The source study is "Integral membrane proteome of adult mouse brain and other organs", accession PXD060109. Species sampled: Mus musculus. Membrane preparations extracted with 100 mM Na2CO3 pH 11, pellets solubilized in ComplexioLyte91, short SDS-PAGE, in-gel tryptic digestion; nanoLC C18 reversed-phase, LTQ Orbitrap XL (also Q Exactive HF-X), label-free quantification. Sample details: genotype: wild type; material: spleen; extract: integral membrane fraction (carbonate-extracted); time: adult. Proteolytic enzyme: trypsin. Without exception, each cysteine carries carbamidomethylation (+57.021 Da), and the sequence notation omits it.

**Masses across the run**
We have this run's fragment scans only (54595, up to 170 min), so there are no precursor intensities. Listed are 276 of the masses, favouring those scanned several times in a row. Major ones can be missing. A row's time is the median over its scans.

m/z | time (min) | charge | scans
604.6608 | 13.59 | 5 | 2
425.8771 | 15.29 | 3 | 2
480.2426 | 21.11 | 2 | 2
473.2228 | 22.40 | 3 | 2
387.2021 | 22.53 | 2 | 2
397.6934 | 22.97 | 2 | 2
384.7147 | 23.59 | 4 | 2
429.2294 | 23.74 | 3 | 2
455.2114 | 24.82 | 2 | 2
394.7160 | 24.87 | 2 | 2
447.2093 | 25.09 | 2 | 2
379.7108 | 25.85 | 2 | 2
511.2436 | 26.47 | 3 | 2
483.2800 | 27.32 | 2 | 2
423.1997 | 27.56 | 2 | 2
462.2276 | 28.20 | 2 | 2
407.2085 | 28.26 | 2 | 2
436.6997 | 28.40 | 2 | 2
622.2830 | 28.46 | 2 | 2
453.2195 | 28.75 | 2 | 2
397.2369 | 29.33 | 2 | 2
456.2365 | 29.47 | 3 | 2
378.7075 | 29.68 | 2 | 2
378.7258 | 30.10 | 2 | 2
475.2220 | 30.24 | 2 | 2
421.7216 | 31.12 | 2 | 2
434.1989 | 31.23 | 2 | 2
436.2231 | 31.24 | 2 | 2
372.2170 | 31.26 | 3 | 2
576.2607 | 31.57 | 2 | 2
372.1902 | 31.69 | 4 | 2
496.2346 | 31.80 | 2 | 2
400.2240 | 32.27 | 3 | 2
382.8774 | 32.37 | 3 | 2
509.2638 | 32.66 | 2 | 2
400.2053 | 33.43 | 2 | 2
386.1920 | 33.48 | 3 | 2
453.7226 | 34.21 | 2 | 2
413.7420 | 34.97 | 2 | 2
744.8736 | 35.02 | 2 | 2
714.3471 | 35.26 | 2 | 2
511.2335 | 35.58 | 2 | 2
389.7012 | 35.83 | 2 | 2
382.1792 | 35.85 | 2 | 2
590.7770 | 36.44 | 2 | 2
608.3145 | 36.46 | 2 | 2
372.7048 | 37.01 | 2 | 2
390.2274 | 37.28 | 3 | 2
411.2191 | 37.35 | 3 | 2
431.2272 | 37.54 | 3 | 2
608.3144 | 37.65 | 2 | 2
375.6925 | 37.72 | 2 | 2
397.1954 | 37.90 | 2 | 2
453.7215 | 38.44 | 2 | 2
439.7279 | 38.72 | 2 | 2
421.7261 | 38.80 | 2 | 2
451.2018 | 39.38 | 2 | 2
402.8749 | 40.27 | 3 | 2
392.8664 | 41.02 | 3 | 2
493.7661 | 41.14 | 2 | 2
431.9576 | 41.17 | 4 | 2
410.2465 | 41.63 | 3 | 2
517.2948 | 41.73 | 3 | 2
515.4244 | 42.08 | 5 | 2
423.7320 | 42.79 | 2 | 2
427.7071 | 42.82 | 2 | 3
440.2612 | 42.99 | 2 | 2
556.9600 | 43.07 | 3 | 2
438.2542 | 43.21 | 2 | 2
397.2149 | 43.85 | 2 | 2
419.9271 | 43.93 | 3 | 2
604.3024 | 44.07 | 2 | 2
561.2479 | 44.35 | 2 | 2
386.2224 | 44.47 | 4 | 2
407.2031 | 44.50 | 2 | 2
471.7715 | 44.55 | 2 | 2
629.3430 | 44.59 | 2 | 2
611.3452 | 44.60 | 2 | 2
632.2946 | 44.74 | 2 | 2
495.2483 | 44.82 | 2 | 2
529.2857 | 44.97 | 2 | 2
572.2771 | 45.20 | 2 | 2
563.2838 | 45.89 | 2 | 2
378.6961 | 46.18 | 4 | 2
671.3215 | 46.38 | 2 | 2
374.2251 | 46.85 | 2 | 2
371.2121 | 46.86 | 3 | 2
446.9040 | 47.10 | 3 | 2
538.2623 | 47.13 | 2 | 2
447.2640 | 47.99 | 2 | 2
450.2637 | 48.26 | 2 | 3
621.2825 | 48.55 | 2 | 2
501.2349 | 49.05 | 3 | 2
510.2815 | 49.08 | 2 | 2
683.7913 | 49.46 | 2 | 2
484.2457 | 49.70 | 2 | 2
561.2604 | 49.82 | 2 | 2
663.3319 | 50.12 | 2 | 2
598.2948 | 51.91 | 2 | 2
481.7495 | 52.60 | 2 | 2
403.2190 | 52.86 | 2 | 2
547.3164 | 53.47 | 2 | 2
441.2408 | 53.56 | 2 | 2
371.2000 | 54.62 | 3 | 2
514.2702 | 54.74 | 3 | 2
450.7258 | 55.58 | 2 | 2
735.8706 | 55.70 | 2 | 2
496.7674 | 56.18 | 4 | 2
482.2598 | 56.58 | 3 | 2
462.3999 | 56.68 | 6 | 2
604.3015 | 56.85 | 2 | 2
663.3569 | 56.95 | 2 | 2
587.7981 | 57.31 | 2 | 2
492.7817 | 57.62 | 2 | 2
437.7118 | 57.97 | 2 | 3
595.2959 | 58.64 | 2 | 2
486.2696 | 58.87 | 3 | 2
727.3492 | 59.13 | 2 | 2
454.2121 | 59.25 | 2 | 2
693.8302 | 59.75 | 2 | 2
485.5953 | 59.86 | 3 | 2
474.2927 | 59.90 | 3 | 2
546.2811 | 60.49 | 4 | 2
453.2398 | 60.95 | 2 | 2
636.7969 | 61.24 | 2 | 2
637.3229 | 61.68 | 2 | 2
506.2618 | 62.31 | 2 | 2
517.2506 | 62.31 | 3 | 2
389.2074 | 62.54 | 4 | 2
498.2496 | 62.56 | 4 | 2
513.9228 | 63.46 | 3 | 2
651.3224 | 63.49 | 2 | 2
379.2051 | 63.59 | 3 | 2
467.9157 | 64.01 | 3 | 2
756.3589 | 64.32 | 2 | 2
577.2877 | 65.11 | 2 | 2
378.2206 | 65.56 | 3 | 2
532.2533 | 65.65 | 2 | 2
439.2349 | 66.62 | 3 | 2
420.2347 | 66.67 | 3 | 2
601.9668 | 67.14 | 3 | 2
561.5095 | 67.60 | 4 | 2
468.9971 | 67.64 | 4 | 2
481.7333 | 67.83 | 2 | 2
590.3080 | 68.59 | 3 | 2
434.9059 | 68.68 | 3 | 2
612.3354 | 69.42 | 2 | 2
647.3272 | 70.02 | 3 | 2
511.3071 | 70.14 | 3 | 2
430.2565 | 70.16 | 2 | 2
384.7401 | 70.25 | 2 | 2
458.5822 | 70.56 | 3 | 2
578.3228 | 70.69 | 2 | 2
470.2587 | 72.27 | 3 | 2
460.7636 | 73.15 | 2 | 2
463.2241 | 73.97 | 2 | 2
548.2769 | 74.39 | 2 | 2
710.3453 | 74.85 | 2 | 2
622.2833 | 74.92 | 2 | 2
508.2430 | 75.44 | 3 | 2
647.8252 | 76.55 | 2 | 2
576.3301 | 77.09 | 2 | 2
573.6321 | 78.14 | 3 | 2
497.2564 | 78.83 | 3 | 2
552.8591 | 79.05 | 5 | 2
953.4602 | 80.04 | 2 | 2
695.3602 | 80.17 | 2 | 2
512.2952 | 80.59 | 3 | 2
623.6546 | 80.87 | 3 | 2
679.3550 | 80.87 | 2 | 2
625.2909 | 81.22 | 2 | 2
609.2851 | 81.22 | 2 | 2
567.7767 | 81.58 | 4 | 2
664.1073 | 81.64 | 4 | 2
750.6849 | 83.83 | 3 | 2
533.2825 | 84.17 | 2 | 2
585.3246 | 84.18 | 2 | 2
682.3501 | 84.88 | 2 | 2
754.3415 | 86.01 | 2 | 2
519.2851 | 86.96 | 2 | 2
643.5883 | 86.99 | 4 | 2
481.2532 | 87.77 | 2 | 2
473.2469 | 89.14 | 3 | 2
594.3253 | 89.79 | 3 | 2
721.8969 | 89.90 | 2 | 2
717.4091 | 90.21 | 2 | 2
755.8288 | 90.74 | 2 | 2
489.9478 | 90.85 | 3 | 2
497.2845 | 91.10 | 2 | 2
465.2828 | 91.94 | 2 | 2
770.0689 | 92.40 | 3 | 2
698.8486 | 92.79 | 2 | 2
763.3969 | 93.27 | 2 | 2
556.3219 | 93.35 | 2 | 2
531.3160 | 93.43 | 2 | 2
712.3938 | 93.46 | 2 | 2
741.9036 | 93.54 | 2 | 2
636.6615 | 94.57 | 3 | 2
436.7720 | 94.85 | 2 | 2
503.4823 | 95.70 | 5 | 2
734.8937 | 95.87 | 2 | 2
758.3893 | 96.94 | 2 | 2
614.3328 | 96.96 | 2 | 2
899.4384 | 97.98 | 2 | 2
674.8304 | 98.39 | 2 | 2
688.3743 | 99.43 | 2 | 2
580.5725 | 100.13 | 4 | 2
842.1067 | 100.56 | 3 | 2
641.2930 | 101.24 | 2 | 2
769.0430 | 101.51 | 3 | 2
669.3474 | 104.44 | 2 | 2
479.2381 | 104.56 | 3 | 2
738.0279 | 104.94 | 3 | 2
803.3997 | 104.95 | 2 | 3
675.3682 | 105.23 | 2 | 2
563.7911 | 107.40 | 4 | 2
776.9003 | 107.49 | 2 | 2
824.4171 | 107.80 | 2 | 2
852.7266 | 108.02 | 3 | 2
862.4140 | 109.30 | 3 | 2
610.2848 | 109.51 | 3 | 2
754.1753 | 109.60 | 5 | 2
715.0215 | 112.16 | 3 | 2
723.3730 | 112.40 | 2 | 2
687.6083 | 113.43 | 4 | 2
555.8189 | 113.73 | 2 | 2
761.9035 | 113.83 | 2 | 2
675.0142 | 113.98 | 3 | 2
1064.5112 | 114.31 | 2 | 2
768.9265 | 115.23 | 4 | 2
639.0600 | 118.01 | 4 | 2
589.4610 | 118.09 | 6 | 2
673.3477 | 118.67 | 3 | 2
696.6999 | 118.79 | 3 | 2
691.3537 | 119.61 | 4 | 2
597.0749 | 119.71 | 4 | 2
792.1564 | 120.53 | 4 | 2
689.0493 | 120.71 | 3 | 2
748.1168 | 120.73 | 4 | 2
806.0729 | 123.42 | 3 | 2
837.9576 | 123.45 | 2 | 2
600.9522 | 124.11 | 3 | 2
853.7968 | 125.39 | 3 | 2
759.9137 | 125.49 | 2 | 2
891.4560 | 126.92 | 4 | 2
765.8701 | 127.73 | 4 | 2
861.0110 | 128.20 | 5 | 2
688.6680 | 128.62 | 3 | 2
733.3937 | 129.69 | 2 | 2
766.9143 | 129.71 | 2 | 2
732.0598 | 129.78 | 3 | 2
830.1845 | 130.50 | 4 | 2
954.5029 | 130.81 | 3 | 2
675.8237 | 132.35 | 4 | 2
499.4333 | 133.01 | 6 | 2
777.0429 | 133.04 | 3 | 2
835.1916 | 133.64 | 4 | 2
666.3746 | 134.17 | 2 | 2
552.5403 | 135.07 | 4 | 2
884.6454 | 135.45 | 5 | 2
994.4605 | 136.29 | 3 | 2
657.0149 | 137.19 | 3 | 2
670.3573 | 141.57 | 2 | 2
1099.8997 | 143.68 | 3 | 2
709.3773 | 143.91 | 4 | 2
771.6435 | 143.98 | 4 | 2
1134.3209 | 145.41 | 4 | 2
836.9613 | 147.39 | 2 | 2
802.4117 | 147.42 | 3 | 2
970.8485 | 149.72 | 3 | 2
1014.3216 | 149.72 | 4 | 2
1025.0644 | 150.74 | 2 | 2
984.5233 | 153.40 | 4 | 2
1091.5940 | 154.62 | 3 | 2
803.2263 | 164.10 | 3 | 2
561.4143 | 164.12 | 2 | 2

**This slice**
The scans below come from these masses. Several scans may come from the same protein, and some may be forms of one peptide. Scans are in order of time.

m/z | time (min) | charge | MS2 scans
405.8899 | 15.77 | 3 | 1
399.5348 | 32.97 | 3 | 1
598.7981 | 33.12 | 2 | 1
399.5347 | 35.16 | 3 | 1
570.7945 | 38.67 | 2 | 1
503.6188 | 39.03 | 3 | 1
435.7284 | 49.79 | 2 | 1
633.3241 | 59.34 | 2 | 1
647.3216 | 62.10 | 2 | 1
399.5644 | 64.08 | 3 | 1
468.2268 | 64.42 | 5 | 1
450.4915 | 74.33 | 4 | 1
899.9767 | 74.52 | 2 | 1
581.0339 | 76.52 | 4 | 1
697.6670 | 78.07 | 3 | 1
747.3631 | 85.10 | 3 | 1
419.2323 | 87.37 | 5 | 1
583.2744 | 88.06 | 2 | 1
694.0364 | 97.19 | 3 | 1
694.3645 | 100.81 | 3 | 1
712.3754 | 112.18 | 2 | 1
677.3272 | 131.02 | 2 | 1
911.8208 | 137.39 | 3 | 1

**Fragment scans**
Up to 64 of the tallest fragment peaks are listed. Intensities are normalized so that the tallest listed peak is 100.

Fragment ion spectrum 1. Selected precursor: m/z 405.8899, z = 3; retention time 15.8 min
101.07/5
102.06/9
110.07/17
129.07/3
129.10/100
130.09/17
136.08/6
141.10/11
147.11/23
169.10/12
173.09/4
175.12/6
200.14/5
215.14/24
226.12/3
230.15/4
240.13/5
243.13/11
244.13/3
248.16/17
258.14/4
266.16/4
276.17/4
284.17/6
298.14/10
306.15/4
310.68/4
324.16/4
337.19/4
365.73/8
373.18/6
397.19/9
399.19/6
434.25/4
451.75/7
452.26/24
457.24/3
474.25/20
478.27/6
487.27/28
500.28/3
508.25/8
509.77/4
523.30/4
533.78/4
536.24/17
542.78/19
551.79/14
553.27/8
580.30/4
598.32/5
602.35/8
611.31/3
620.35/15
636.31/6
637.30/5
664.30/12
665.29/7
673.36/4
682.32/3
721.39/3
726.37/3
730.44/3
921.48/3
ID: LEAGDKKPETK (99%)
Explained peaks:
* 147.11 = y1
* 248.16 = y2
* 474.25 = y4
* 602.35 = y5
* 730.44 = y6
* 365.73 = y6(2+)
* 451.75 = y8(2+)
* 487.27 = y9(2+)
* 551.79 = y10(2+)
* 243.13 = b2
* 129.10 = y1-H2O
* 130.09 = y1-NH3
* 230.15 = y2-H2O
* 478.27 = y9-H2O(2+)
* 542.78 = y10-H2O(2+)
* 215.14 = a2
* 102.06 = immonium E
Further peaks fit a co-eluting peptide: AKPAETPAPAHK/3 at m/z 406.56, with b2 200.14, y2 284.17, y4 452.26, b6 598.32, y6 620.35, y9 921.48

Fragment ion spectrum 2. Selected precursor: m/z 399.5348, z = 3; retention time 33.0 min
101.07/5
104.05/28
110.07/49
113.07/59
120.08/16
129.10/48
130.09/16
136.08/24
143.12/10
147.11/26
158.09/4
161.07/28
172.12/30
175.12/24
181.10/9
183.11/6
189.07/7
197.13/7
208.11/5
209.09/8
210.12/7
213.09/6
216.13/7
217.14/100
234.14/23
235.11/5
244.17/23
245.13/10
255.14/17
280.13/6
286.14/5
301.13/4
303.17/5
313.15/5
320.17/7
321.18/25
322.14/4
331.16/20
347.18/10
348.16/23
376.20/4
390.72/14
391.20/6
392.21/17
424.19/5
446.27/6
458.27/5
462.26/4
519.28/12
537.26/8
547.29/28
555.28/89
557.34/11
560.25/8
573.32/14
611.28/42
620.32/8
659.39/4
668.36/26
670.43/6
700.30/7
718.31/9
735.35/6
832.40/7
ID: QVHPDTGIS[+27.9949]SK (40%); alternatively QVHPDT[+27.9949]GISSK (10%)
Too few site-determining ions to place the modification firmly.
Explained peaks, taking the likeliest candidate:
* 147.11 = y1
* 234.14 = y2
* 462.26 = y4
* 519.28 = y5
* 620.32 = y6
* 832.40 = y8
* 735.35 = b7
* 129.10 = y1-H2O
* 130.09 = y1-NH3
* 216.13 = y2-H2O
* 331.16 = y3-H2O
* 210.12 = b2-H2O
* 347.18 = b3-H2O
* 348.16 = b3-NH3
* 560.25 = b5-NH3
* 280.13 = b5-H2O(2+)
* 718.31 = b7-NH3
* 101.07 = a1
* 286.14 = internal GIS[+27.9949]
* 110.07 = immonium H

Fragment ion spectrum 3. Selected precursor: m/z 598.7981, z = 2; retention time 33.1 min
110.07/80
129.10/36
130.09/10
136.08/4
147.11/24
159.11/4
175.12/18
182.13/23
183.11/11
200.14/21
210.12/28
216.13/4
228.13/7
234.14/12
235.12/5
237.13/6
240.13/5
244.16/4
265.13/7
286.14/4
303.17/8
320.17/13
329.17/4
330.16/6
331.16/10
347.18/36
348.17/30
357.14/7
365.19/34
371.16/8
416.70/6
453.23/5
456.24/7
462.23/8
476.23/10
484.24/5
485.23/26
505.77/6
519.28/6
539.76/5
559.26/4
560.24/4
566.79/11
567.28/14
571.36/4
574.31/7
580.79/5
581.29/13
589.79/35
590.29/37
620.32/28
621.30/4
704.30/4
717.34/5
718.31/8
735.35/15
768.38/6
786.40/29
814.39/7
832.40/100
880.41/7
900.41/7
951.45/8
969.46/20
ID: QVHPDTGIS[+27.9949]SK (90%)
Explained peaks:
* 147.11 = y1
* 234.14 = y2
* 519.28 = y5
* 620.32 = y6
* 832.40 = y8
* 416.70 = y8(2+)
* 969.46 = y9
* 485.23 = y9(2+)
* 228.13 = b2
* 365.19 = b3
* 735.35 = b7
* 129.10 = y1-H2O
* 130.09 = y1-NH3
* 216.13 = y2-H2O
* 331.16 = y3-H2O
* 814.39 = y8-H2O
* 951.45 = y9-H2O
* 476.23 = y9-H2O(2+)
* 210.12 = b2-H2O
* 347.18 = b3-H2O
* 348.17 = b3-NH3
* 559.26 = b5-H2O
* 560.24 = b5-NH3
* 718.31 = b7-NH3
* 200.14 = a2
* 589.79 = p-H2O(2+)
* 590.29 = p-NH3(2+)
* 235.12 = internal HP
* 237.13 = internal VH
* 286.14 = internal GIS[+27.9949]
* 371.16 = internal PDTG
* 484.24 = internal PDTGI
* 110.07 = immonium H

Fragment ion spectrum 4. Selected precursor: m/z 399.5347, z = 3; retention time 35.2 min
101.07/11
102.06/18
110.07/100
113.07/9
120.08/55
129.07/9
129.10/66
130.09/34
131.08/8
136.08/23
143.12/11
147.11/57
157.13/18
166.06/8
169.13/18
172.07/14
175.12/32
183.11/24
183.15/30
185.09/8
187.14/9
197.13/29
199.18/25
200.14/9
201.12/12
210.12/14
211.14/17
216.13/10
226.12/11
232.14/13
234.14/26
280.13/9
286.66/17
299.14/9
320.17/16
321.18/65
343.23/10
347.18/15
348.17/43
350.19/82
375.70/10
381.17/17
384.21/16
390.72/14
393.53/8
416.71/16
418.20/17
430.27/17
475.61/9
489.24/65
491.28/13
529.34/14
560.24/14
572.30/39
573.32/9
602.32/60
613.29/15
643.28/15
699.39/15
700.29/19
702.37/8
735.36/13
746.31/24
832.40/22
The same neutral mass as scan 3, in a different charge state, but 2 min later. A modification may sit on another residue here, which would move the fragments between the two sites. Recurring here: scan 3's y1, y2, y8 and y8(2+).
ID: QVHPDT[+27.9949]GISSK (90%)
Explained peaks:
* 147.11 = y1
* 234.14 = y2
* 321.18 = y3
* 491.28 = y5
* 735.36 = y7
* 832.40 = y8
* 416.71 = y8(2+)
* 129.10 = y1-H2O
* 130.09 = y1-NH3
* 216.13 = y2-H2O
* 210.12 = b2-H2O
* 347.18 = b3-H2O
* 348.17 = b3-NH3
* 280.13 = b5-H2O(2+)
* 746.31 = b7-NH3
* 101.07 = a1
* 200.14 = a2
* 393.53 = p-H2O(3+)
* 110.07 = immonium H

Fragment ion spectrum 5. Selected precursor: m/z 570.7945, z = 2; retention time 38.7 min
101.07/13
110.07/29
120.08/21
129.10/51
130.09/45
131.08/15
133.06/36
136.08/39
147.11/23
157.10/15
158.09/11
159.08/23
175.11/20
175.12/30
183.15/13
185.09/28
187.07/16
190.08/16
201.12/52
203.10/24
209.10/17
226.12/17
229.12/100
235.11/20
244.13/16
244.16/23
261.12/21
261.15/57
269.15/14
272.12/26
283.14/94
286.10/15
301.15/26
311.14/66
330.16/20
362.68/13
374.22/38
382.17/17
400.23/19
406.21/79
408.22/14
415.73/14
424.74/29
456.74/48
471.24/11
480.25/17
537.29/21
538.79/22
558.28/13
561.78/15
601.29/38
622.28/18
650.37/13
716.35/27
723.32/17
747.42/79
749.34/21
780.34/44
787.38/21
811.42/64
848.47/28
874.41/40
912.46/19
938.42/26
ID: VETPLHM[+15.9949]AAR (90%)
Explained peaks:
* 175.12 = y1
* 601.29 = y5
* 301.15 = y5(2+)
* 811.42 = y7
* 406.21 = y7(2+)
* 912.46 = y8
* 456.74 = y8(2+)
* 229.12 = b2
* 330.16 = b3
* 158.09 = y1-NH3
* 400.23 = y4-CH4SO
* 537.29 = y5-CH4SO
* 269.15 = y5-CH4SO(2+)
* 650.37 = y6-CH4SO
* 747.42 = y7-CH4SO
* 374.22 = y7-CH4SO(2+)
* 848.47 = y8-CH4SO
* 424.74 = y8-CH4SO(2+)
* 201.12 = a2
* 561.78 = p-H2O(2+)
* 110.07 = immonium H

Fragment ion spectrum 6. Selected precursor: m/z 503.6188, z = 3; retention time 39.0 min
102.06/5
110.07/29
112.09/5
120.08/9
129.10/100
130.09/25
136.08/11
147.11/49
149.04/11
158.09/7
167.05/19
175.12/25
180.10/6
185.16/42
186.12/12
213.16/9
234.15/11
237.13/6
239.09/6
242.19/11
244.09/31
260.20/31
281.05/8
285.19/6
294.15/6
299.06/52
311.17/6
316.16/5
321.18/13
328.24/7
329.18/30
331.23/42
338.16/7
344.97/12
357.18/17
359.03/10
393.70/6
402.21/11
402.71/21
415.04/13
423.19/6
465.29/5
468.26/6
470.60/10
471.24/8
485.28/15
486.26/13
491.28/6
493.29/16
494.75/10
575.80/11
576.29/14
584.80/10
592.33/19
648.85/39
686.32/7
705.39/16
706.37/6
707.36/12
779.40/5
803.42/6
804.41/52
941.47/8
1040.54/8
Relative to scan 4, this peptide measures about 312.25 Da heavier. Recurring here: that scan's y1, y2, y3 and y5.
ID: VLKQVHPDTGISSK (99%)
Explained peaks:
* 147.11 = y1
* 234.15 = y2
* 321.18 = y3
* 491.28 = y5
* 592.33 = y6
* 707.36 = y7
* 804.41 = y8
* 402.71 = y8(2+)
* 941.47 = y9
* 471.24 = y9(2+)
* 1040.54 = y10
* 584.80 = y11(2+)
* 648.85 = y12(2+)
* 705.39 = y13(2+)
* 470.60 = y13(3+)
* 213.16 = b2
* 129.10 = y1-H2O
* 130.09 = y1-NH3
* 393.70 = y8-H2O(2+)
* 575.80 = y11-H2O(2+)
* 576.29 = y11-NH3(2+)
* 185.16 = a2
* 493.29 = internal KQVH
* 110.07 = immonium H

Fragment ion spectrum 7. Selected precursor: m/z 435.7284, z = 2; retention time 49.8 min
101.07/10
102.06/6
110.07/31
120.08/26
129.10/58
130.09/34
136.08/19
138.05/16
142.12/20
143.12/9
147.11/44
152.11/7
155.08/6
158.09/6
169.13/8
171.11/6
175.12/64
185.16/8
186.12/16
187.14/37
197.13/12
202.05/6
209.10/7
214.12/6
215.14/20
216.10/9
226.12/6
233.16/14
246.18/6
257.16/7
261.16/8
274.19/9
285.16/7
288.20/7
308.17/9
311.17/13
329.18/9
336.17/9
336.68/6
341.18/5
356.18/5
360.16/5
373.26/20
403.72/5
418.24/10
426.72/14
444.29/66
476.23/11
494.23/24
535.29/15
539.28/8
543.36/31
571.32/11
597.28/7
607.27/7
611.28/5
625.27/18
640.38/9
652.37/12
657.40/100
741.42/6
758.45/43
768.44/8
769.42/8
ID: [+27.9949]-IGHTGMVK (85%)
Explained peaks:
* 147.11 = y1
* 246.18 = y2
* 535.29 = y5
* 336.68 = y6(2+)
* 336.17 = b3
* 494.23 = b5
* 625.27 = b6
* 129.10 = y1-H2O
* 130.09 = y1-NH3
* 356.18 = y7-H2O(2+)
* 476.23 = b5-H2O
* 607.27 = b6-H2O
* 171.11 = a2
* 308.17 = a3
* 597.28 = a6
* 426.72 = p-H2O(2+)
* 110.07 = immonium H

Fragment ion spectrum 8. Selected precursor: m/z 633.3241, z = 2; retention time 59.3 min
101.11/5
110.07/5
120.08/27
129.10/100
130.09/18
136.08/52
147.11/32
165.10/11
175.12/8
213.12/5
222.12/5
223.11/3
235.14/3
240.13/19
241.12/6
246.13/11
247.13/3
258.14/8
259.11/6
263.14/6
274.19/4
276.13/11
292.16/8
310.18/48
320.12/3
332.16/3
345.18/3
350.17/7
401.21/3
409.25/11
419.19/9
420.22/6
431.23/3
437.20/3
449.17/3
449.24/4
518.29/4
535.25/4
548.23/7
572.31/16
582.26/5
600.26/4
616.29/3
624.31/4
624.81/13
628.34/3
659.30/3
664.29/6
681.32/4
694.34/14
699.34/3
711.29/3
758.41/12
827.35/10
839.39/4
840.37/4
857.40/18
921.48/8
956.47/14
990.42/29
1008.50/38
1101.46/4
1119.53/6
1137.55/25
ID: KESYSVYVYK (99%)
Explained peaks:
* 147.11 = y1
* 310.18 = y2
* 409.25 = y3
* 572.31 = y4
* 758.41 = y6
* 921.48 = y7
* 1008.50 = y8
* 1137.55 = y9
* 258.14 = b2
* 345.18 = b3
* 694.34 = b6
* 857.40 = b7
* 956.47 = b8
* 1119.53 = b9
* 129.10 = y1-H2O
* 130.09 = y1-NH3
* 292.16 = y2-H2O
* 240.13 = b2-H2O
* 241.12 = b2-NH3
* 839.39 = b7-H2O
* 840.37 = b7-NH3
* 101.11 = a1
* 624.81 = p-NH3(2+)
* 235.14 = internal VY-CO
* 263.14 = internal VY
* 332.16 = internal YSV-H2O
* 350.17 = internal YSV
* 437.20 = internal SYSV
* 449.24 = internal SVYV
* 136.08 = immonium Y
Further peaks fit a co-eluting peptide: FQYYEDTSGR/2 at m/z 633.28, with y1 175.12, b2 276.13, y4 420.22, y5 535.25, y6 664.29, y7 827.35, y8 990.42

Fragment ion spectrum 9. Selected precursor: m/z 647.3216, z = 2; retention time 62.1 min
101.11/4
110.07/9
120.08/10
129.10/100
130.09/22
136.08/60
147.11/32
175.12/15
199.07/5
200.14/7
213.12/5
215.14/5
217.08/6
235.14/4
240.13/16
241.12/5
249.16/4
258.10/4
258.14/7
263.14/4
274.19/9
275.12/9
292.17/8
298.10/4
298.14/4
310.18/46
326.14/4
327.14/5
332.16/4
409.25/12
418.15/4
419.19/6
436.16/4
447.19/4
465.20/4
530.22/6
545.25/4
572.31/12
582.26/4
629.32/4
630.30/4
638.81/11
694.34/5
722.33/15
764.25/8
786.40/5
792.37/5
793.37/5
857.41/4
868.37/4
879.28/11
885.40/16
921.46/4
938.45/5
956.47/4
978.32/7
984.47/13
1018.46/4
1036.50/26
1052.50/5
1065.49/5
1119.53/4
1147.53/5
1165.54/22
Relative to scan 8, the neutral mass is about 27.99 Da heavier. Recurring here: that scan's b2, y1, y2, y3 and y4. Shifted by that mass: scan 8's b6 to 722.33, b7 to 885.40, b8 to 984.47, b9 to 1147.53, y6 to 786.40.
ID: KESYS[+27.9949]VYVYK (70%); alternatively KES[+27.9949]YSVYVYK (15%)
Too few site-determining ions to place the modification firmly.
Explained peaks, taking the likeliest candidate:
* 147.11 = y1
* 310.18 = y2
* 409.25 = y3
* 572.31 = y4
* 786.40 = y6
* 1036.50 = y8
* 1165.54 = y9
* 258.14 = b2
* 722.33 = b6
* 885.40 = b7
* 984.47 = b8
* 1147.53 = b9
* 129.10 = y1-H2O
* 130.09 = y1-NH3
* 292.17 = y2-H2O
* 240.13 = b2-H2O
* 241.12 = b2-NH3
* 868.37 = b7-NH3
* 101.11 = a1
* 694.34 = a6
* 956.47 = a8
* 1119.53 = a9
* 638.81 = p-NH3(2+)
* 199.07 = internal ES-H2O
* 217.08 = internal ES
* 235.14 = internal VY-CO
* 263.14 = internal VY
* 465.20 = internal SYS[+27.9949]V
* 136.08 = immonium Y

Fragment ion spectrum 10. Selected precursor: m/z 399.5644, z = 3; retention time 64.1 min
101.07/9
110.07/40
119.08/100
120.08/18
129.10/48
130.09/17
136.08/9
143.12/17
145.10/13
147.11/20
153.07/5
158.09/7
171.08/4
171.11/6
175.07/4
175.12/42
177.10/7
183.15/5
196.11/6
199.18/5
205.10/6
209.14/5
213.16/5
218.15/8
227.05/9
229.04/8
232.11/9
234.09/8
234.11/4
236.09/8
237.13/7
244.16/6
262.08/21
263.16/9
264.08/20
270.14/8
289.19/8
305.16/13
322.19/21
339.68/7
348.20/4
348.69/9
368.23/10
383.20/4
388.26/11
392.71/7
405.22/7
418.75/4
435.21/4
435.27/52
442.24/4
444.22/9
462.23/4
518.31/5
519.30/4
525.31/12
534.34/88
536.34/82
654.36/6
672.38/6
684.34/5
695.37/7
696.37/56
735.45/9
ID: K[+27.9949]GFTPLHVAAK (40%); alternatively [+27.9949]-KGFTPLHVAAK (25%); alternatively KGFT[+27.9949]PLHVAAK (5%)
Too few site-determining ions to place the modification firmly.
Explained peaks, taking the likeliest candidate:
* 147.11 = y1
* 218.15 = y2
* 289.19 = y3
* 145.10 = y3(2+)
* 388.26 = y4
* 525.31 = y5
* 263.16 = y5(2+)
* 735.45 = y7
* 368.23 = y7(2+)
* 418.75 = y8(2+)
* 462.23 = b4
* 672.38 = b6
* 405.22 = b7(2+)
* 130.09 = y1-NH3
* 196.11 = b2-H2O
* 444.22 = b4-H2O
* 654.36 = b6-H2O
* 129.10 = a1
* 348.20 = internal PLH
* 110.07 = immonium H
* 120.08 = immonium F

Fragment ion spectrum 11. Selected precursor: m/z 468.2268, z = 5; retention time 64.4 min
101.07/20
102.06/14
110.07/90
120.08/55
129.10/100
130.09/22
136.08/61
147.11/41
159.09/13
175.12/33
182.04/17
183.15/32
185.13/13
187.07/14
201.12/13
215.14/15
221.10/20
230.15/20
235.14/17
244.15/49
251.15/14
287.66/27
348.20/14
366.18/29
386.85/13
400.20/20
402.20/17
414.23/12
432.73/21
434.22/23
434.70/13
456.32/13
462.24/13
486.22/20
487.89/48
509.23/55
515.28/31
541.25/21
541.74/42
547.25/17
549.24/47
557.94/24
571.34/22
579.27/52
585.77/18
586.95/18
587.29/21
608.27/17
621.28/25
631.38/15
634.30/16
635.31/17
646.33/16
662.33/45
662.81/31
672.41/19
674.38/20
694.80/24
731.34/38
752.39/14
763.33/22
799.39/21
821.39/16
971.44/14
ID: TKN[+0.9840]GLSPIHM[+15.9949]AAQGDHLDCVR (95%)
Explained peaks:
* 175.12 = y1
* 434.22 = y3
* 549.24 = y4
* 662.33 = y5
* 799.39 = y6
* 400.20 = y6(2+)
* 971.44 = y8
* 486.22 = y8(2+)
* 585.77 = y10(2+)
* 621.28 = y11(2+)
* 694.80 = y12(2+)
* 763.33 = y13(2+)
* 509.23 = y13(3+)
* 579.27 = y15(3+)
* 608.27 = y16(3+)
* 230.15 = b2
* 402.20 = b4
* 515.28 = b5
* 635.31 = b18(3+)
* 541.25 = y9-H2O(2+)
* 541.74 = y9-NH3(2+)
* 662.81 = y12-CH4SO(2+)
* 731.34 = y13-CH4SO(2+)
* 348.20 = internal PIH
* 366.18 = internal DHL
* 414.23 = internal KN[+0.9840]GL
* 101.07 = immonium Q
* 110.07 = immonium H

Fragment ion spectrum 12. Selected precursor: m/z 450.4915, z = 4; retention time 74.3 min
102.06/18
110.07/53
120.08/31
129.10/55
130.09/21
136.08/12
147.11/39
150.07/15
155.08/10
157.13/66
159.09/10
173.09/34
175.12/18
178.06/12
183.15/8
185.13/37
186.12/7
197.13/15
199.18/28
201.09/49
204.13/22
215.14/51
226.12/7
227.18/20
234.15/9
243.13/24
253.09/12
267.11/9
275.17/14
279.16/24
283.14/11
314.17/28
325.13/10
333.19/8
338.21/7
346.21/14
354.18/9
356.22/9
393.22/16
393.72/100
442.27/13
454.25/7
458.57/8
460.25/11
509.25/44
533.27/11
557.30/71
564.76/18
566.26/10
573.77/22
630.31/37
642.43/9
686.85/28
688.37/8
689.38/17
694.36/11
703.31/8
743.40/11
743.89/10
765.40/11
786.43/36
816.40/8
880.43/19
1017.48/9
ID: LAELLLEHDAHPNAAGK (99%)
Explained peaks:
* 147.11 = y1
* 204.13 = y2
* 275.17 = y3
* 346.21 = y4
* 460.25 = y5
* 557.30 = y6
* 279.16 = y6(2+)
* 694.36 = y7
* 765.40 = y8
* 880.43 = y9
* 1017.48 = y10
* 509.25 = y10(2+)
* 573.77 = y11(2+)
* 630.31 = y12(2+)
* 686.85 = y13(2+)
* 185.13 = b2
* 314.17 = b3
* 129.10 = y1-H2O
* 130.09 = y1-NH3
* 186.12 = y2-H2O
* 564.76 = y11-H2O(2+)
* 157.13 = a2
* 173.09 = internal AE-CO
* 199.18 = internal LL-CO
* 201.09 = internal AE
* 215.14 = internal EL-CO
* 227.18 = internal LL
* 243.13 = internal EL
* 253.09 = internal HD
* 267.11 = internal EH
* 283.14 = internal PNA
* 338.21 = internal ELL-H2O
* 354.18 = internal PNAA
* 356.22 = internal ELL
* 102.06 = immonium E
* 110.07 = immonium H

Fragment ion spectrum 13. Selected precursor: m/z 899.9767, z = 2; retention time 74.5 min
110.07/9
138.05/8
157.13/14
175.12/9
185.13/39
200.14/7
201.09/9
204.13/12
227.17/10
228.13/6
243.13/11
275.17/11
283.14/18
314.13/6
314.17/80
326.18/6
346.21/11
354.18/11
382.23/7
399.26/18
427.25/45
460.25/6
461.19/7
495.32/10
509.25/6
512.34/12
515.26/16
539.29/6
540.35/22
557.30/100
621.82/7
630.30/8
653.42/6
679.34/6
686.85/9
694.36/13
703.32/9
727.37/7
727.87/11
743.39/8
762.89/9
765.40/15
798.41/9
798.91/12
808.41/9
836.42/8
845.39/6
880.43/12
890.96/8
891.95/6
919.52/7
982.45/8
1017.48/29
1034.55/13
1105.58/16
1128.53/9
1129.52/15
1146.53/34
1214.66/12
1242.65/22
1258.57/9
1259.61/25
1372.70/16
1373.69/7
Same neutral mass as scan 12, in a different charge state and at about the same time. Recurring here: that scan's y6, y7, y8, y9, y10, y10(2+), y12(2+) and y13(2+).
ID: LAELLLEHDAHPNAAGK (99%)
Explained peaks:
* 204.13 = y2
* 275.17 = y3
* 346.21 = y4
* 460.25 = y5
* 557.30 = y6
* 694.36 = y7
* 765.40 = y8
* 880.43 = y9
* 1017.48 = y10
* 509.25 = y10(2+)
* 1146.53 = y11
* 1259.61 = y12
* 630.30 = y12(2+)
* 1372.70 = y13
* 686.85 = y13(2+)
* 743.39 = y14(2+)
* 185.13 = b2
* 314.17 = b3
* 427.25 = b4
* 540.35 = b5
* 653.42 = b6
* 919.52 = b8
* 1034.55 = b9
* 1105.58 = b10
* 1242.65 = b11
* 621.82 = b11(2+)
* 727.37 = b13(2+)
* 762.89 = b14(2+)
* 798.41 = b15(2+)
* 1128.53 = y11-H2O
* 798.91 = y15-H2O(2+)
* 157.13 = a2
* 399.26 = a4
* 512.34 = a5
* 890.96 = p-H2O(2+)
* 201.09 = internal AE
* 227.17 = internal LL
* 243.13 = internal EL
* 283.14 = internal PNA
* 354.18 = internal PNAA
* 461.19 = internal HDAH
* 110.07 = immonium H
* 727.87 = b13(2+) M+1

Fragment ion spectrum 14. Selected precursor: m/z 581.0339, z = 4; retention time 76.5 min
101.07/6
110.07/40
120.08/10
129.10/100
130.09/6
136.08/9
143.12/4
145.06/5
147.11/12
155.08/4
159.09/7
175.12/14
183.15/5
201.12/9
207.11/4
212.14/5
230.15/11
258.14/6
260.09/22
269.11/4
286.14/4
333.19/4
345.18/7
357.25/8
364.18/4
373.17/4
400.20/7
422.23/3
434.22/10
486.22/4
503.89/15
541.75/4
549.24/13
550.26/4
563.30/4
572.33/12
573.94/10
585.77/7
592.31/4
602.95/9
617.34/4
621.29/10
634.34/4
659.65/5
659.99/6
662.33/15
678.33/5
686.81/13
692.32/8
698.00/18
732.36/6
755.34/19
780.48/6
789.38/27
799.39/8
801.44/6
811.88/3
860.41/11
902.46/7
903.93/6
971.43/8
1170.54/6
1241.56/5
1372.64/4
Compared with scan 11, the neutral mass is about 15.99 Da lighter. Recurring here: scan 11's y4, y5, y6, y6(2+), y8, y8(2+), y10(2+) and y11(2+). Shifted by that mass, divided by the ion's charge: that scan's y12(2+) to 686.81, y13(2+) to 755.34, y13(3+) to 503.89, y15(3+) to 573.94, y16(3+) to 602.95.
ID: TKN[+0.9840]GLSPIHMAAQGDHLDCVR (98%)
Explained peaks:
* 175.12 = y1
* 434.22 = y3
* 549.24 = y4
* 662.33 = y5
* 799.39 = y6
* 400.20 = y6(2+)
* 971.43 = y8
* 486.22 = y8(2+)
* 1170.54 = y10
* 585.77 = y10(2+)
* 1241.56 = y11
* 621.29 = y11(2+)
* 686.81 = y12(2+)
* 755.34 = y13(2+)
* 503.89 = y13(3+)
* 811.88 = y14(2+)
* 860.41 = y15(2+)
* 573.94 = y15(3+)
* 903.93 = y16(2+)
* 602.95 = y16(3+)
* 659.65 = y18(3+)
* 698.00 = y19(3+)
* 230.15 = b2
* 345.18 = b3
* 258.14 = b5(2+)
* 212.14 = b2-H2O
* 201.12 = internal LS
* 269.11 = internal HM
* 286.14 = internal N[+0.9840]GL
* 373.17 = internal N[+0.9840]GLS
* 101.07 = immonium Q
* 110.07 = immonium H

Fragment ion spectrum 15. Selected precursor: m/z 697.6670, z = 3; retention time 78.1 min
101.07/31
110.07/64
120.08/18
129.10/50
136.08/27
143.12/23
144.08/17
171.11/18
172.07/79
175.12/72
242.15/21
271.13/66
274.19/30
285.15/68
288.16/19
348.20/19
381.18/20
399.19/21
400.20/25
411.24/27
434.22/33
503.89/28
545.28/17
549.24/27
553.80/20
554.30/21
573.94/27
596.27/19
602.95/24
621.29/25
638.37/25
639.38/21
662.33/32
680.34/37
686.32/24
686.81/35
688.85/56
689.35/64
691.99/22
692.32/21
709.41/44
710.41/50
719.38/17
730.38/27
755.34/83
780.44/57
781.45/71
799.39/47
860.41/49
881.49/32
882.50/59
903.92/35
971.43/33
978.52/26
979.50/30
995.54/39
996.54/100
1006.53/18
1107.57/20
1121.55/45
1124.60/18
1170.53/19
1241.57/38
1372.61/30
Compared with scan 14, the neutral mass is about 230.13 Da lighter. The peaks in common include scan 14's y10, y11, y11(2+), y12(2+), y13(2+), y15(2+), y16(2+) and y16(3+).
ID: NGLSPIHMAAQGDHLDCVR (99%)
Explained peaks:
* 175.12 = y1
* 274.19 = y2
* 434.22 = y3
* 549.24 = y4
* 662.33 = y5
* 799.39 = y6
* 400.20 = y6(2+)
* 971.43 = y8
* 1170.53 = y10
* 1241.57 = y11
* 621.29 = y11(2+)
* 1372.61 = y12
* 686.81 = y12(2+)
* 755.34 = y13(2+)
* 860.41 = y15(2+)
* 903.92 = y16(2+)
* 602.95 = y16(3+)
* 172.07 = b2
* 285.15 = b3
* 719.38 = b7
* 144.08 = a2
* 691.99 = p-NH3(3+)
* 348.20 = internal PIH
* 101.07 = immonium Q
* 110.07 = immonium H

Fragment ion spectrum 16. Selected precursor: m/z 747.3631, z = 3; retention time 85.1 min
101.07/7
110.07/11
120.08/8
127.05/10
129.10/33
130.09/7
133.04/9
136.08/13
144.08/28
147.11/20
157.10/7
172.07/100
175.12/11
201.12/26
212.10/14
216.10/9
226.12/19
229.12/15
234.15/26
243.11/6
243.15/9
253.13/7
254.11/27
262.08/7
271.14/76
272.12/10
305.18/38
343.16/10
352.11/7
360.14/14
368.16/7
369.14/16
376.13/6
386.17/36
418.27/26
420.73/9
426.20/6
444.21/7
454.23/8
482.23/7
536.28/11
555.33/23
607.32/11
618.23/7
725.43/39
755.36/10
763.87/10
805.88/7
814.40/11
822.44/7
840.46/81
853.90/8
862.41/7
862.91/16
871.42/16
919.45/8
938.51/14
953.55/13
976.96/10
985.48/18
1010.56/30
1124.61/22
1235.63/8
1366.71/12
ID: NGVDINTCNQNGLN[+0.9840]GLHLASK (99%)
Explained peaks:
* 147.11 = y1
* 234.15 = y2
* 305.18 = y3
* 418.27 = y4
* 555.33 = y5
* 725.43 = y7
* 840.46 = y8
* 420.73 = y8(2+)
* 953.55 = y9
* 1010.56 = y10
* 1124.61 = y11
* 1366.71 = y13
* 763.87 = y14(2+)
* 814.40 = y15(2+)
* 871.42 = y16(2+)
* 985.48 = y18(2+)
* 172.07 = b2
* 271.14 = b3
* 386.17 = b4
* 129.10 = y1-H2O
* 130.09 = y1-NH3
* 201.12 = y4-NH3(2+)
* 822.44 = y8-H2O
* 1235.63 = y12-NH3
* 755.36 = y14-NH3(2+)
* 805.88 = y15-NH3(2+)
* 862.41 = y16-H2O(2+)
* 862.91 = y16-NH3(2+)
* 919.45 = y17-NH3(2+)
* 976.96 = y18-NH3(2+)
* 253.13 = b3-H2O
* 254.11 = b3-NH3
* 368.16 = b4-H2O
* 369.14 = b4-NH3
* 482.23 = b5-NH3
* 144.08 = a2
* 243.15 = a3
* 157.10 = internal GV
* 216.10 = internal NT
* 229.12 = internal DI
* 243.11 = internal NQ
* 262.08 = internal TC
* 272.12 = internal GVD
* 343.16 = internal DIN
* 376.13 = internal NTC
* 444.21 = internal DINT
* 101.07 = immonium Q
* 110.07 = immonium H
* 133.04 = immonium C(cam)

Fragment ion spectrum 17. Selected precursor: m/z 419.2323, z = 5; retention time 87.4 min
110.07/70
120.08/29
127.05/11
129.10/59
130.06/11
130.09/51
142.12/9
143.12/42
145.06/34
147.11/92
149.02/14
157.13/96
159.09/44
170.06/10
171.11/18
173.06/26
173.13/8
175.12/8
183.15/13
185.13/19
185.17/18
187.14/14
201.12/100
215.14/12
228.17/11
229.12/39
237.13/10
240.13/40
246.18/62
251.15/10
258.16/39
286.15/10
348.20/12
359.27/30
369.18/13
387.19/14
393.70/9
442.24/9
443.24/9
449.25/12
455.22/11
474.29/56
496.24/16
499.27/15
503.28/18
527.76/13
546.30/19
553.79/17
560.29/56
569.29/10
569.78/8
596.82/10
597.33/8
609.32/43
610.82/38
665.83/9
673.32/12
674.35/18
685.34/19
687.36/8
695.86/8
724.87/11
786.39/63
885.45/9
ID: N[+0.9840]GLTPLHVAVHHNNLDIVK (90%)
Explained peaks:
* 147.11 = y1
* 246.18 = y2
* 359.27 = y3
* 474.29 = y4
* 499.27 = y13(3+)
* 173.06 = b2
* 387.19 = b4
* 597.33 = b6
* 129.10 = y1-H2O
* 130.09 = y1-NH3
* 228.17 = y2-H2O
* 369.18 = b4-H2O
* 687.36 = b13-H2O(2+)
* 145.06 = a2
* 348.20 = internal PLH
* 449.25 = internal TPLH
* 110.07 = immonium H

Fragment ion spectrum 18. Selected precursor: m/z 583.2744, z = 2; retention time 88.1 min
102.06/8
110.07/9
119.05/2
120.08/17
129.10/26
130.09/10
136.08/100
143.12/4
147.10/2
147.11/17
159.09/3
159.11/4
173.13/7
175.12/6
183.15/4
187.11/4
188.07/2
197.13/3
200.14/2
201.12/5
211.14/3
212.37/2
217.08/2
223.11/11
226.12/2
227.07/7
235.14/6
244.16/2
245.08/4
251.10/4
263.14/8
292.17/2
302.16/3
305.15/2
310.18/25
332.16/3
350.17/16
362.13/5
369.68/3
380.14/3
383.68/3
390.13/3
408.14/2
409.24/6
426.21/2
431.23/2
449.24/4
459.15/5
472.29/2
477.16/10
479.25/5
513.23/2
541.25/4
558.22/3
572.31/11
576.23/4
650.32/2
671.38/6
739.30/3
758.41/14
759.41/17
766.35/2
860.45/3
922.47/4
Compared with scan 8, the neutral mass is about 100.10 Da lighter. The peaks in common include that scan's y1, y2, y3, y4 and y6. Moved by the same mass: scan 8's b3 to 245.08 (b2 here).
ID: [+27.9949]-ESYSVYVYK (60%); alternatively ES[+27.9949]YSVYVYK (25%)
Too few site-determining ions to place the modification firmly.
Explained peaks, taking the likeliest candidate:
* 147.11 = y1
* 310.18 = y2
* 409.24 = y3
* 572.31 = y4
* 671.38 = y5
* 758.41 = y6
* 245.08 = b2
* 408.14 = b3
* 129.10 = y1-H2O
* 130.09 = y1-NH3
* 292.17 = y2-H2O
* 227.07 = b2-H2O
* 390.13 = b3-H2O
* 477.16 = b4-H2O
* 576.23 = b5-H2O
* 739.30 = b6-H2O
* 217.08 = a2
* 380.14 = a3
* 159.11 = internal SV-CO
* 187.11 = internal SV
* 223.11 = internal SY-CO
* 235.14 = internal VY-CO
* 251.10 = internal SY
* 263.14 = internal VY
* 332.16 = internal YSV-H2O
* 350.17 = internal YSV
* 449.24 = internal SVYV
* 513.23 = internal YSVY
* 102.06 = immonium E
* 136.08 = immonium Y

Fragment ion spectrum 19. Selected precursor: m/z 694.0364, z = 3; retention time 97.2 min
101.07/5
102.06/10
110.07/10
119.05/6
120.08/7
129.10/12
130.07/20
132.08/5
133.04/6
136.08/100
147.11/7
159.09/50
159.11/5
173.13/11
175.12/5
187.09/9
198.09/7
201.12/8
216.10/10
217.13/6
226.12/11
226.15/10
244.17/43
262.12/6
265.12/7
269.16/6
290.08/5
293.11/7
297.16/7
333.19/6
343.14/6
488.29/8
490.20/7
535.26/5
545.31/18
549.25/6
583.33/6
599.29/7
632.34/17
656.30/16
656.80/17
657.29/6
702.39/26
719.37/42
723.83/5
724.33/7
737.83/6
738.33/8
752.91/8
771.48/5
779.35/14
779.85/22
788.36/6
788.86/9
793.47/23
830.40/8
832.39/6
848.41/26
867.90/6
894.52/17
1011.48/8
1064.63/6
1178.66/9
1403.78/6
ID: GASVNFTPQNGITPLHIASR (99%)
Explained peaks:
* 175.12 = y1
* 333.19 = y3
* 583.33 = y5
* 793.47 = y7
* 894.52 = y8
* 1064.63 = y10
* 1178.66 = y11
* 1403.78 = y13
* 702.39 = y13(2+)
* 752.91 = y14(2+)
* 216.10 = b3
* 198.09 = b3-H2O
* 297.16 = b4-H2O
* 101.07 = a2
* 110.07 = immonium H
* 120.08 = immonium F
Further peaks fit a co-eluting peptide: LSCEVKDQHVDYTWYESSGPFPK/4 at m/z 693.82, with y1 147.11, b2 201.12, y2 244.17, y4 488.29, b4 490.20, y5 545.31, y6 632.34, y7 719.37, b7 832.39, y8 848.41, y9 1011.48

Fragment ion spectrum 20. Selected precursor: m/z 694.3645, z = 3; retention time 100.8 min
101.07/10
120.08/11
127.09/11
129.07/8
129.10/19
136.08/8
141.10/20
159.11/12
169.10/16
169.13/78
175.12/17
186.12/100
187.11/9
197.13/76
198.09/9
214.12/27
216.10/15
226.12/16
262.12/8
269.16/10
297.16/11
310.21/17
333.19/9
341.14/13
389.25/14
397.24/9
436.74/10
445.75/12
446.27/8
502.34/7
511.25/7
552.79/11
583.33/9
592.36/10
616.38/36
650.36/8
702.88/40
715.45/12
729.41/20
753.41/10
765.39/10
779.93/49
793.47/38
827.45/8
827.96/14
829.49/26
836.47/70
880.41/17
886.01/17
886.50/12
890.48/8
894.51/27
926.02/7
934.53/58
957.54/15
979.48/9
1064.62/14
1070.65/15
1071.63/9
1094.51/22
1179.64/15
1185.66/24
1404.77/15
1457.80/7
Compared with scan 19, this peptide measures about 0.98 Da heavier. Recurring here: scan 19's b3, y1, y3, y5, y7, y8 and y10. Moved by the same mass, divided by the ion's charge: scan 19's y11 to 1179.64, y13 to 1404.77, y13(2+) to 702.88, y14(2+) to 753.41.
ID: GASVNFTPQN[+0.9840]GITPLHIASR (99%)
Explained peaks:
* 175.12 = y1
* 333.19 = y3
* 446.27 = y4
* 583.33 = y5
* 793.47 = y7
* 397.24 = y7(2+)
* 894.51 = y8
* 1064.62 = y10
* 1179.64 = y11
* 1404.77 = y13
* 702.88 = y13(2+)
* 753.41 = y14(2+)
* 129.07 = b2
* 216.10 = b3
* 198.09 = b3-H2O
* 297.16 = b4-H2O
* 101.07 = a2
* 341.14 = internal PQN[+0.9840]
* 511.25 = internal PQN[+0.9840]GI
* 120.08 = immonium F

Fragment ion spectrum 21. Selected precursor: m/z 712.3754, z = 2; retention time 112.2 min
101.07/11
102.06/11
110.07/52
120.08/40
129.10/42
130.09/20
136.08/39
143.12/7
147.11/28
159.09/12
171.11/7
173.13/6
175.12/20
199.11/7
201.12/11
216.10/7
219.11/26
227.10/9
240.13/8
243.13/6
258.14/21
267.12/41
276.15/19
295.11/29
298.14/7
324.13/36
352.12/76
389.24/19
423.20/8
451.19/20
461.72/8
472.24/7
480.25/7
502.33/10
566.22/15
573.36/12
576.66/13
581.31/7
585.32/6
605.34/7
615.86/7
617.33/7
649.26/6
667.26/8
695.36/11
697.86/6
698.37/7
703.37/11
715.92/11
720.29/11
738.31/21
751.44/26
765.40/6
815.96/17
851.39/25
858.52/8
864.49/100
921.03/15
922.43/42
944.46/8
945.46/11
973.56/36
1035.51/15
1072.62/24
ID: [+27.9949]-EGHVDTALALLEK (85%)
Explained peaks:
* 147.11 = y1
* 276.15 = y2
* 389.24 = y3
* 502.33 = y4
* 573.36 = y5
* 858.52 = y8
* 973.56 = y9
* 1072.62 = y10
* 605.34 = y11(2+)
* 352.12 = b3
* 451.19 = b4
* 566.22 = b5
* 667.26 = b6
* 738.31 = b7
* 851.39 = b8
* 922.43 = b9
* 461.72 = b9(2+)
* 1035.51 = b10
* 129.10 = y1-H2O
* 130.09 = y1-NH3
* 258.14 = y2-H2O
* 649.26 = b6-H2O
* 720.29 = b7-H2O
* 324.13 = a3
* 423.20 = a4
* 703.37 = p-H2O(2+)
* 243.13 = internal LE
* 102.06 = immonium E
* 110.07 = immonium H

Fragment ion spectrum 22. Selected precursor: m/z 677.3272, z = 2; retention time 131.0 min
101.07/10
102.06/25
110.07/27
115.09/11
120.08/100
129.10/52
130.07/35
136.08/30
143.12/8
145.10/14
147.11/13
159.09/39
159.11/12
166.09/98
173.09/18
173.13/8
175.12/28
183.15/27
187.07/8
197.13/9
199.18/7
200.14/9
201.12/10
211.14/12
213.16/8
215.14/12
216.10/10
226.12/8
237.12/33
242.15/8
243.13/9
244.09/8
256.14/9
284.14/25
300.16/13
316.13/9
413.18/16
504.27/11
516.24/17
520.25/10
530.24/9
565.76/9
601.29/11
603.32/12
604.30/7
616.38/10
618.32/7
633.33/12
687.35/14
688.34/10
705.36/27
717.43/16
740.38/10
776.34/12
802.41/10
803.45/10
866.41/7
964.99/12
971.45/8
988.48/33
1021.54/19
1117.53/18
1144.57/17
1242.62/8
ID: KFDLNSPWEAF (99%)
Explained peaks:
* 166.09 = y1
* 237.12 = y2
* 618.32 = b5
* 705.36 = b6
* 802.41 = b7
* 988.48 = b8
* 1117.53 = b9
* 601.29 = b5-NH3
* 687.35 = b6-H2O
* 413.18 = internal PWE
* 102.06 = immonium E
* 120.08 = immonium F
* 159.09 = immonium W

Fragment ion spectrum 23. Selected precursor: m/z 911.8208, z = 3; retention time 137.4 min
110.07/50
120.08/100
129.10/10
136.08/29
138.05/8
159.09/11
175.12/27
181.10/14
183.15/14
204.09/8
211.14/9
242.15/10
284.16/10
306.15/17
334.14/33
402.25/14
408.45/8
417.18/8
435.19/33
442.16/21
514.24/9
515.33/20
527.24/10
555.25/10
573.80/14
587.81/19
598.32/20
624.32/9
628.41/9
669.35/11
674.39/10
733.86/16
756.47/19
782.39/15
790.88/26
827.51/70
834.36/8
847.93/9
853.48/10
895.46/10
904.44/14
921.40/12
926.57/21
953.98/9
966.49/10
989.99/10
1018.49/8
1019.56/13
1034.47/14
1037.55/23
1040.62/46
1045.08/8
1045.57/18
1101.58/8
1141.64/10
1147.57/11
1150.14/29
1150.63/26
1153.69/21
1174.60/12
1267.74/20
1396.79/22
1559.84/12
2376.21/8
ID: [+27.9949]-TGFTPLHIAAHYENLNVAQLLLNR (75%); alternatively T[+27.9949]GFTPLHIAAHYENLNVAQLLLNR (5%); alternatively TGFT[+27.9949]PLHIAAHYENLNVAQLLLNR (5%)
Too few site-determining ions to place the modification firmly.
Explained peaks, taking the likeliest candidate:
* 175.12 = y1
* 402.25 = y3
* 515.33 = y4
* 628.41 = y5
* 756.47 = y6
* 827.51 = y7
* 926.57 = y8
* 1040.62 = y9
* 1153.69 = y10
* 1267.74 = y11
* 1396.79 = y12
* 1559.84 = y13
* 1045.08 = y18(2+)
* 1150.14 = y20(2+)
* 334.14 = b3
* 435.19 = b4
* 782.39 = b7
* 895.46 = b8
* 966.49 = b9
* 1037.55 = b10
* 1174.60 = b11
* 587.81 = b11(2+)
* 733.86 = b13(2+)
* 790.88 = b14(2+)
* 904.44 = b16(2+)
* 953.98 = b17(2+)
* 1141.64 = y20-NH3(2+)
* 417.18 = b4-H2O
* 514.24 = b5-H2O
* 306.15 = a3
* 183.15 = internal PL-CO
* 211.14 = internal PL
* 242.15 = internal QL
* 110.07 = immonium H
* 120.08 = immonium F
* 136.08 = immonium Y

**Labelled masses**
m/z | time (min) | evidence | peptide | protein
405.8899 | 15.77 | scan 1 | LEAGDKKPETK | Ndufs3
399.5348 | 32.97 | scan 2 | QVHPDTGIS[+27.9949]SK (only a guess) | H2bc7 (or a close relative), if the peptide is right
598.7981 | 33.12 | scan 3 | QVHPDTGIS[+27.9949]SK | H2bc7 (or a close relative)
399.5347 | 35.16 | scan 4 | QVHPDT[+27.9949]GISSK | H2bc7 (or a close relative)
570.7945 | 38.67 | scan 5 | VETPLHM[+15.9949]AAR | Ank1
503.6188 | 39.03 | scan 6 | VLKQVHPDTGISSK | H2bc7 (or a close relative)
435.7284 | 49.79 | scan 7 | [+27.9949]-IGHTGMVK | Ank1
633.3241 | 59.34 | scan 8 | KESYSVYVYK | H2bc7 (or a close relative)
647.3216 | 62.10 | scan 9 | KESYS[+27.9949]VYVYK (site uncertain) | H2bc7 (or a close relative)
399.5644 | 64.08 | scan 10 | K[+27.9949]GFTPLHVAAK (only a guess) | Ank1 (or a close relative), if the peptide is right
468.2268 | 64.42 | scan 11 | TKN[+0.9840]GLSPIHM[+15.9949]AAQGDHLDCVR | Ank1
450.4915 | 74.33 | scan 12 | LAELLLEHDAHPNAAGK | Ank1
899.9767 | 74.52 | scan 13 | LAELLLEHDAHPNAAGK | Ank1
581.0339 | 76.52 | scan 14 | TKN[+0.9840]GLSPIHMAAQGDHLDCVR | Ank1
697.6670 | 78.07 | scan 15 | NGLSPIHMAAQGDHLDCVR | Ank1
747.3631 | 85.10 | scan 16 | NGVDINTCNQNGLN[+0.9840]GLHLASK | Ank1
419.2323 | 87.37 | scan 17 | N[+0.9840]GLTPLHVAVHHNNLDIVK | Ank1
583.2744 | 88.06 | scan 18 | [+27.9949]-ESYSVYVYK (site uncertain) | H2bc7 (or a close relative)
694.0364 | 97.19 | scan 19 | GASVNFTPQNGITPLHIASR | Ank1
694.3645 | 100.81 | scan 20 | GASVNFTPQN[+0.9840]GITPLHIASR | Ank1
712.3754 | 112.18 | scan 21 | [+27.9949]-EGHVDTALALLEK | Ank1
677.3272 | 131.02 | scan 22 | KFDLNSPWEAF | Ndufs3
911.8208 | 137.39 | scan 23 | [+27.9949]-TGFTPLHIAAHYENLNVAQLLLNR (site uncertain) | Ank1

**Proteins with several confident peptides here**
- Scans 1 and 22: 2 peptides of NADH dehydrogenase [ubiquinone] iron-sulfur protein 3, mitochondrial (Ndufs3, Q9DCT2). These scans cover residues 231-241 and 253-263 of its 263 residues.
- Scans 3, 4, 6, 8, 9 and 18: 4 peptides of Histone H2B type 1-F/J/L (H2bc7, P10853). These scans cover residues 35-58 of its 126 residues. Each could also come from a close relative. Scan 2 may belong here too.
- Scans 5, 7, 11, 12, 13, 14, 15, 16, 17, 19, 20, 21 and 23: 10 peptides of Ankyrin-1 (Ank1, Q02357). These scans cover residues 30-50, 201-244, 298-318, 433-442, 476-483, 509-521 and 547-582 of its 1862 residues. Scan 10 may belong here too.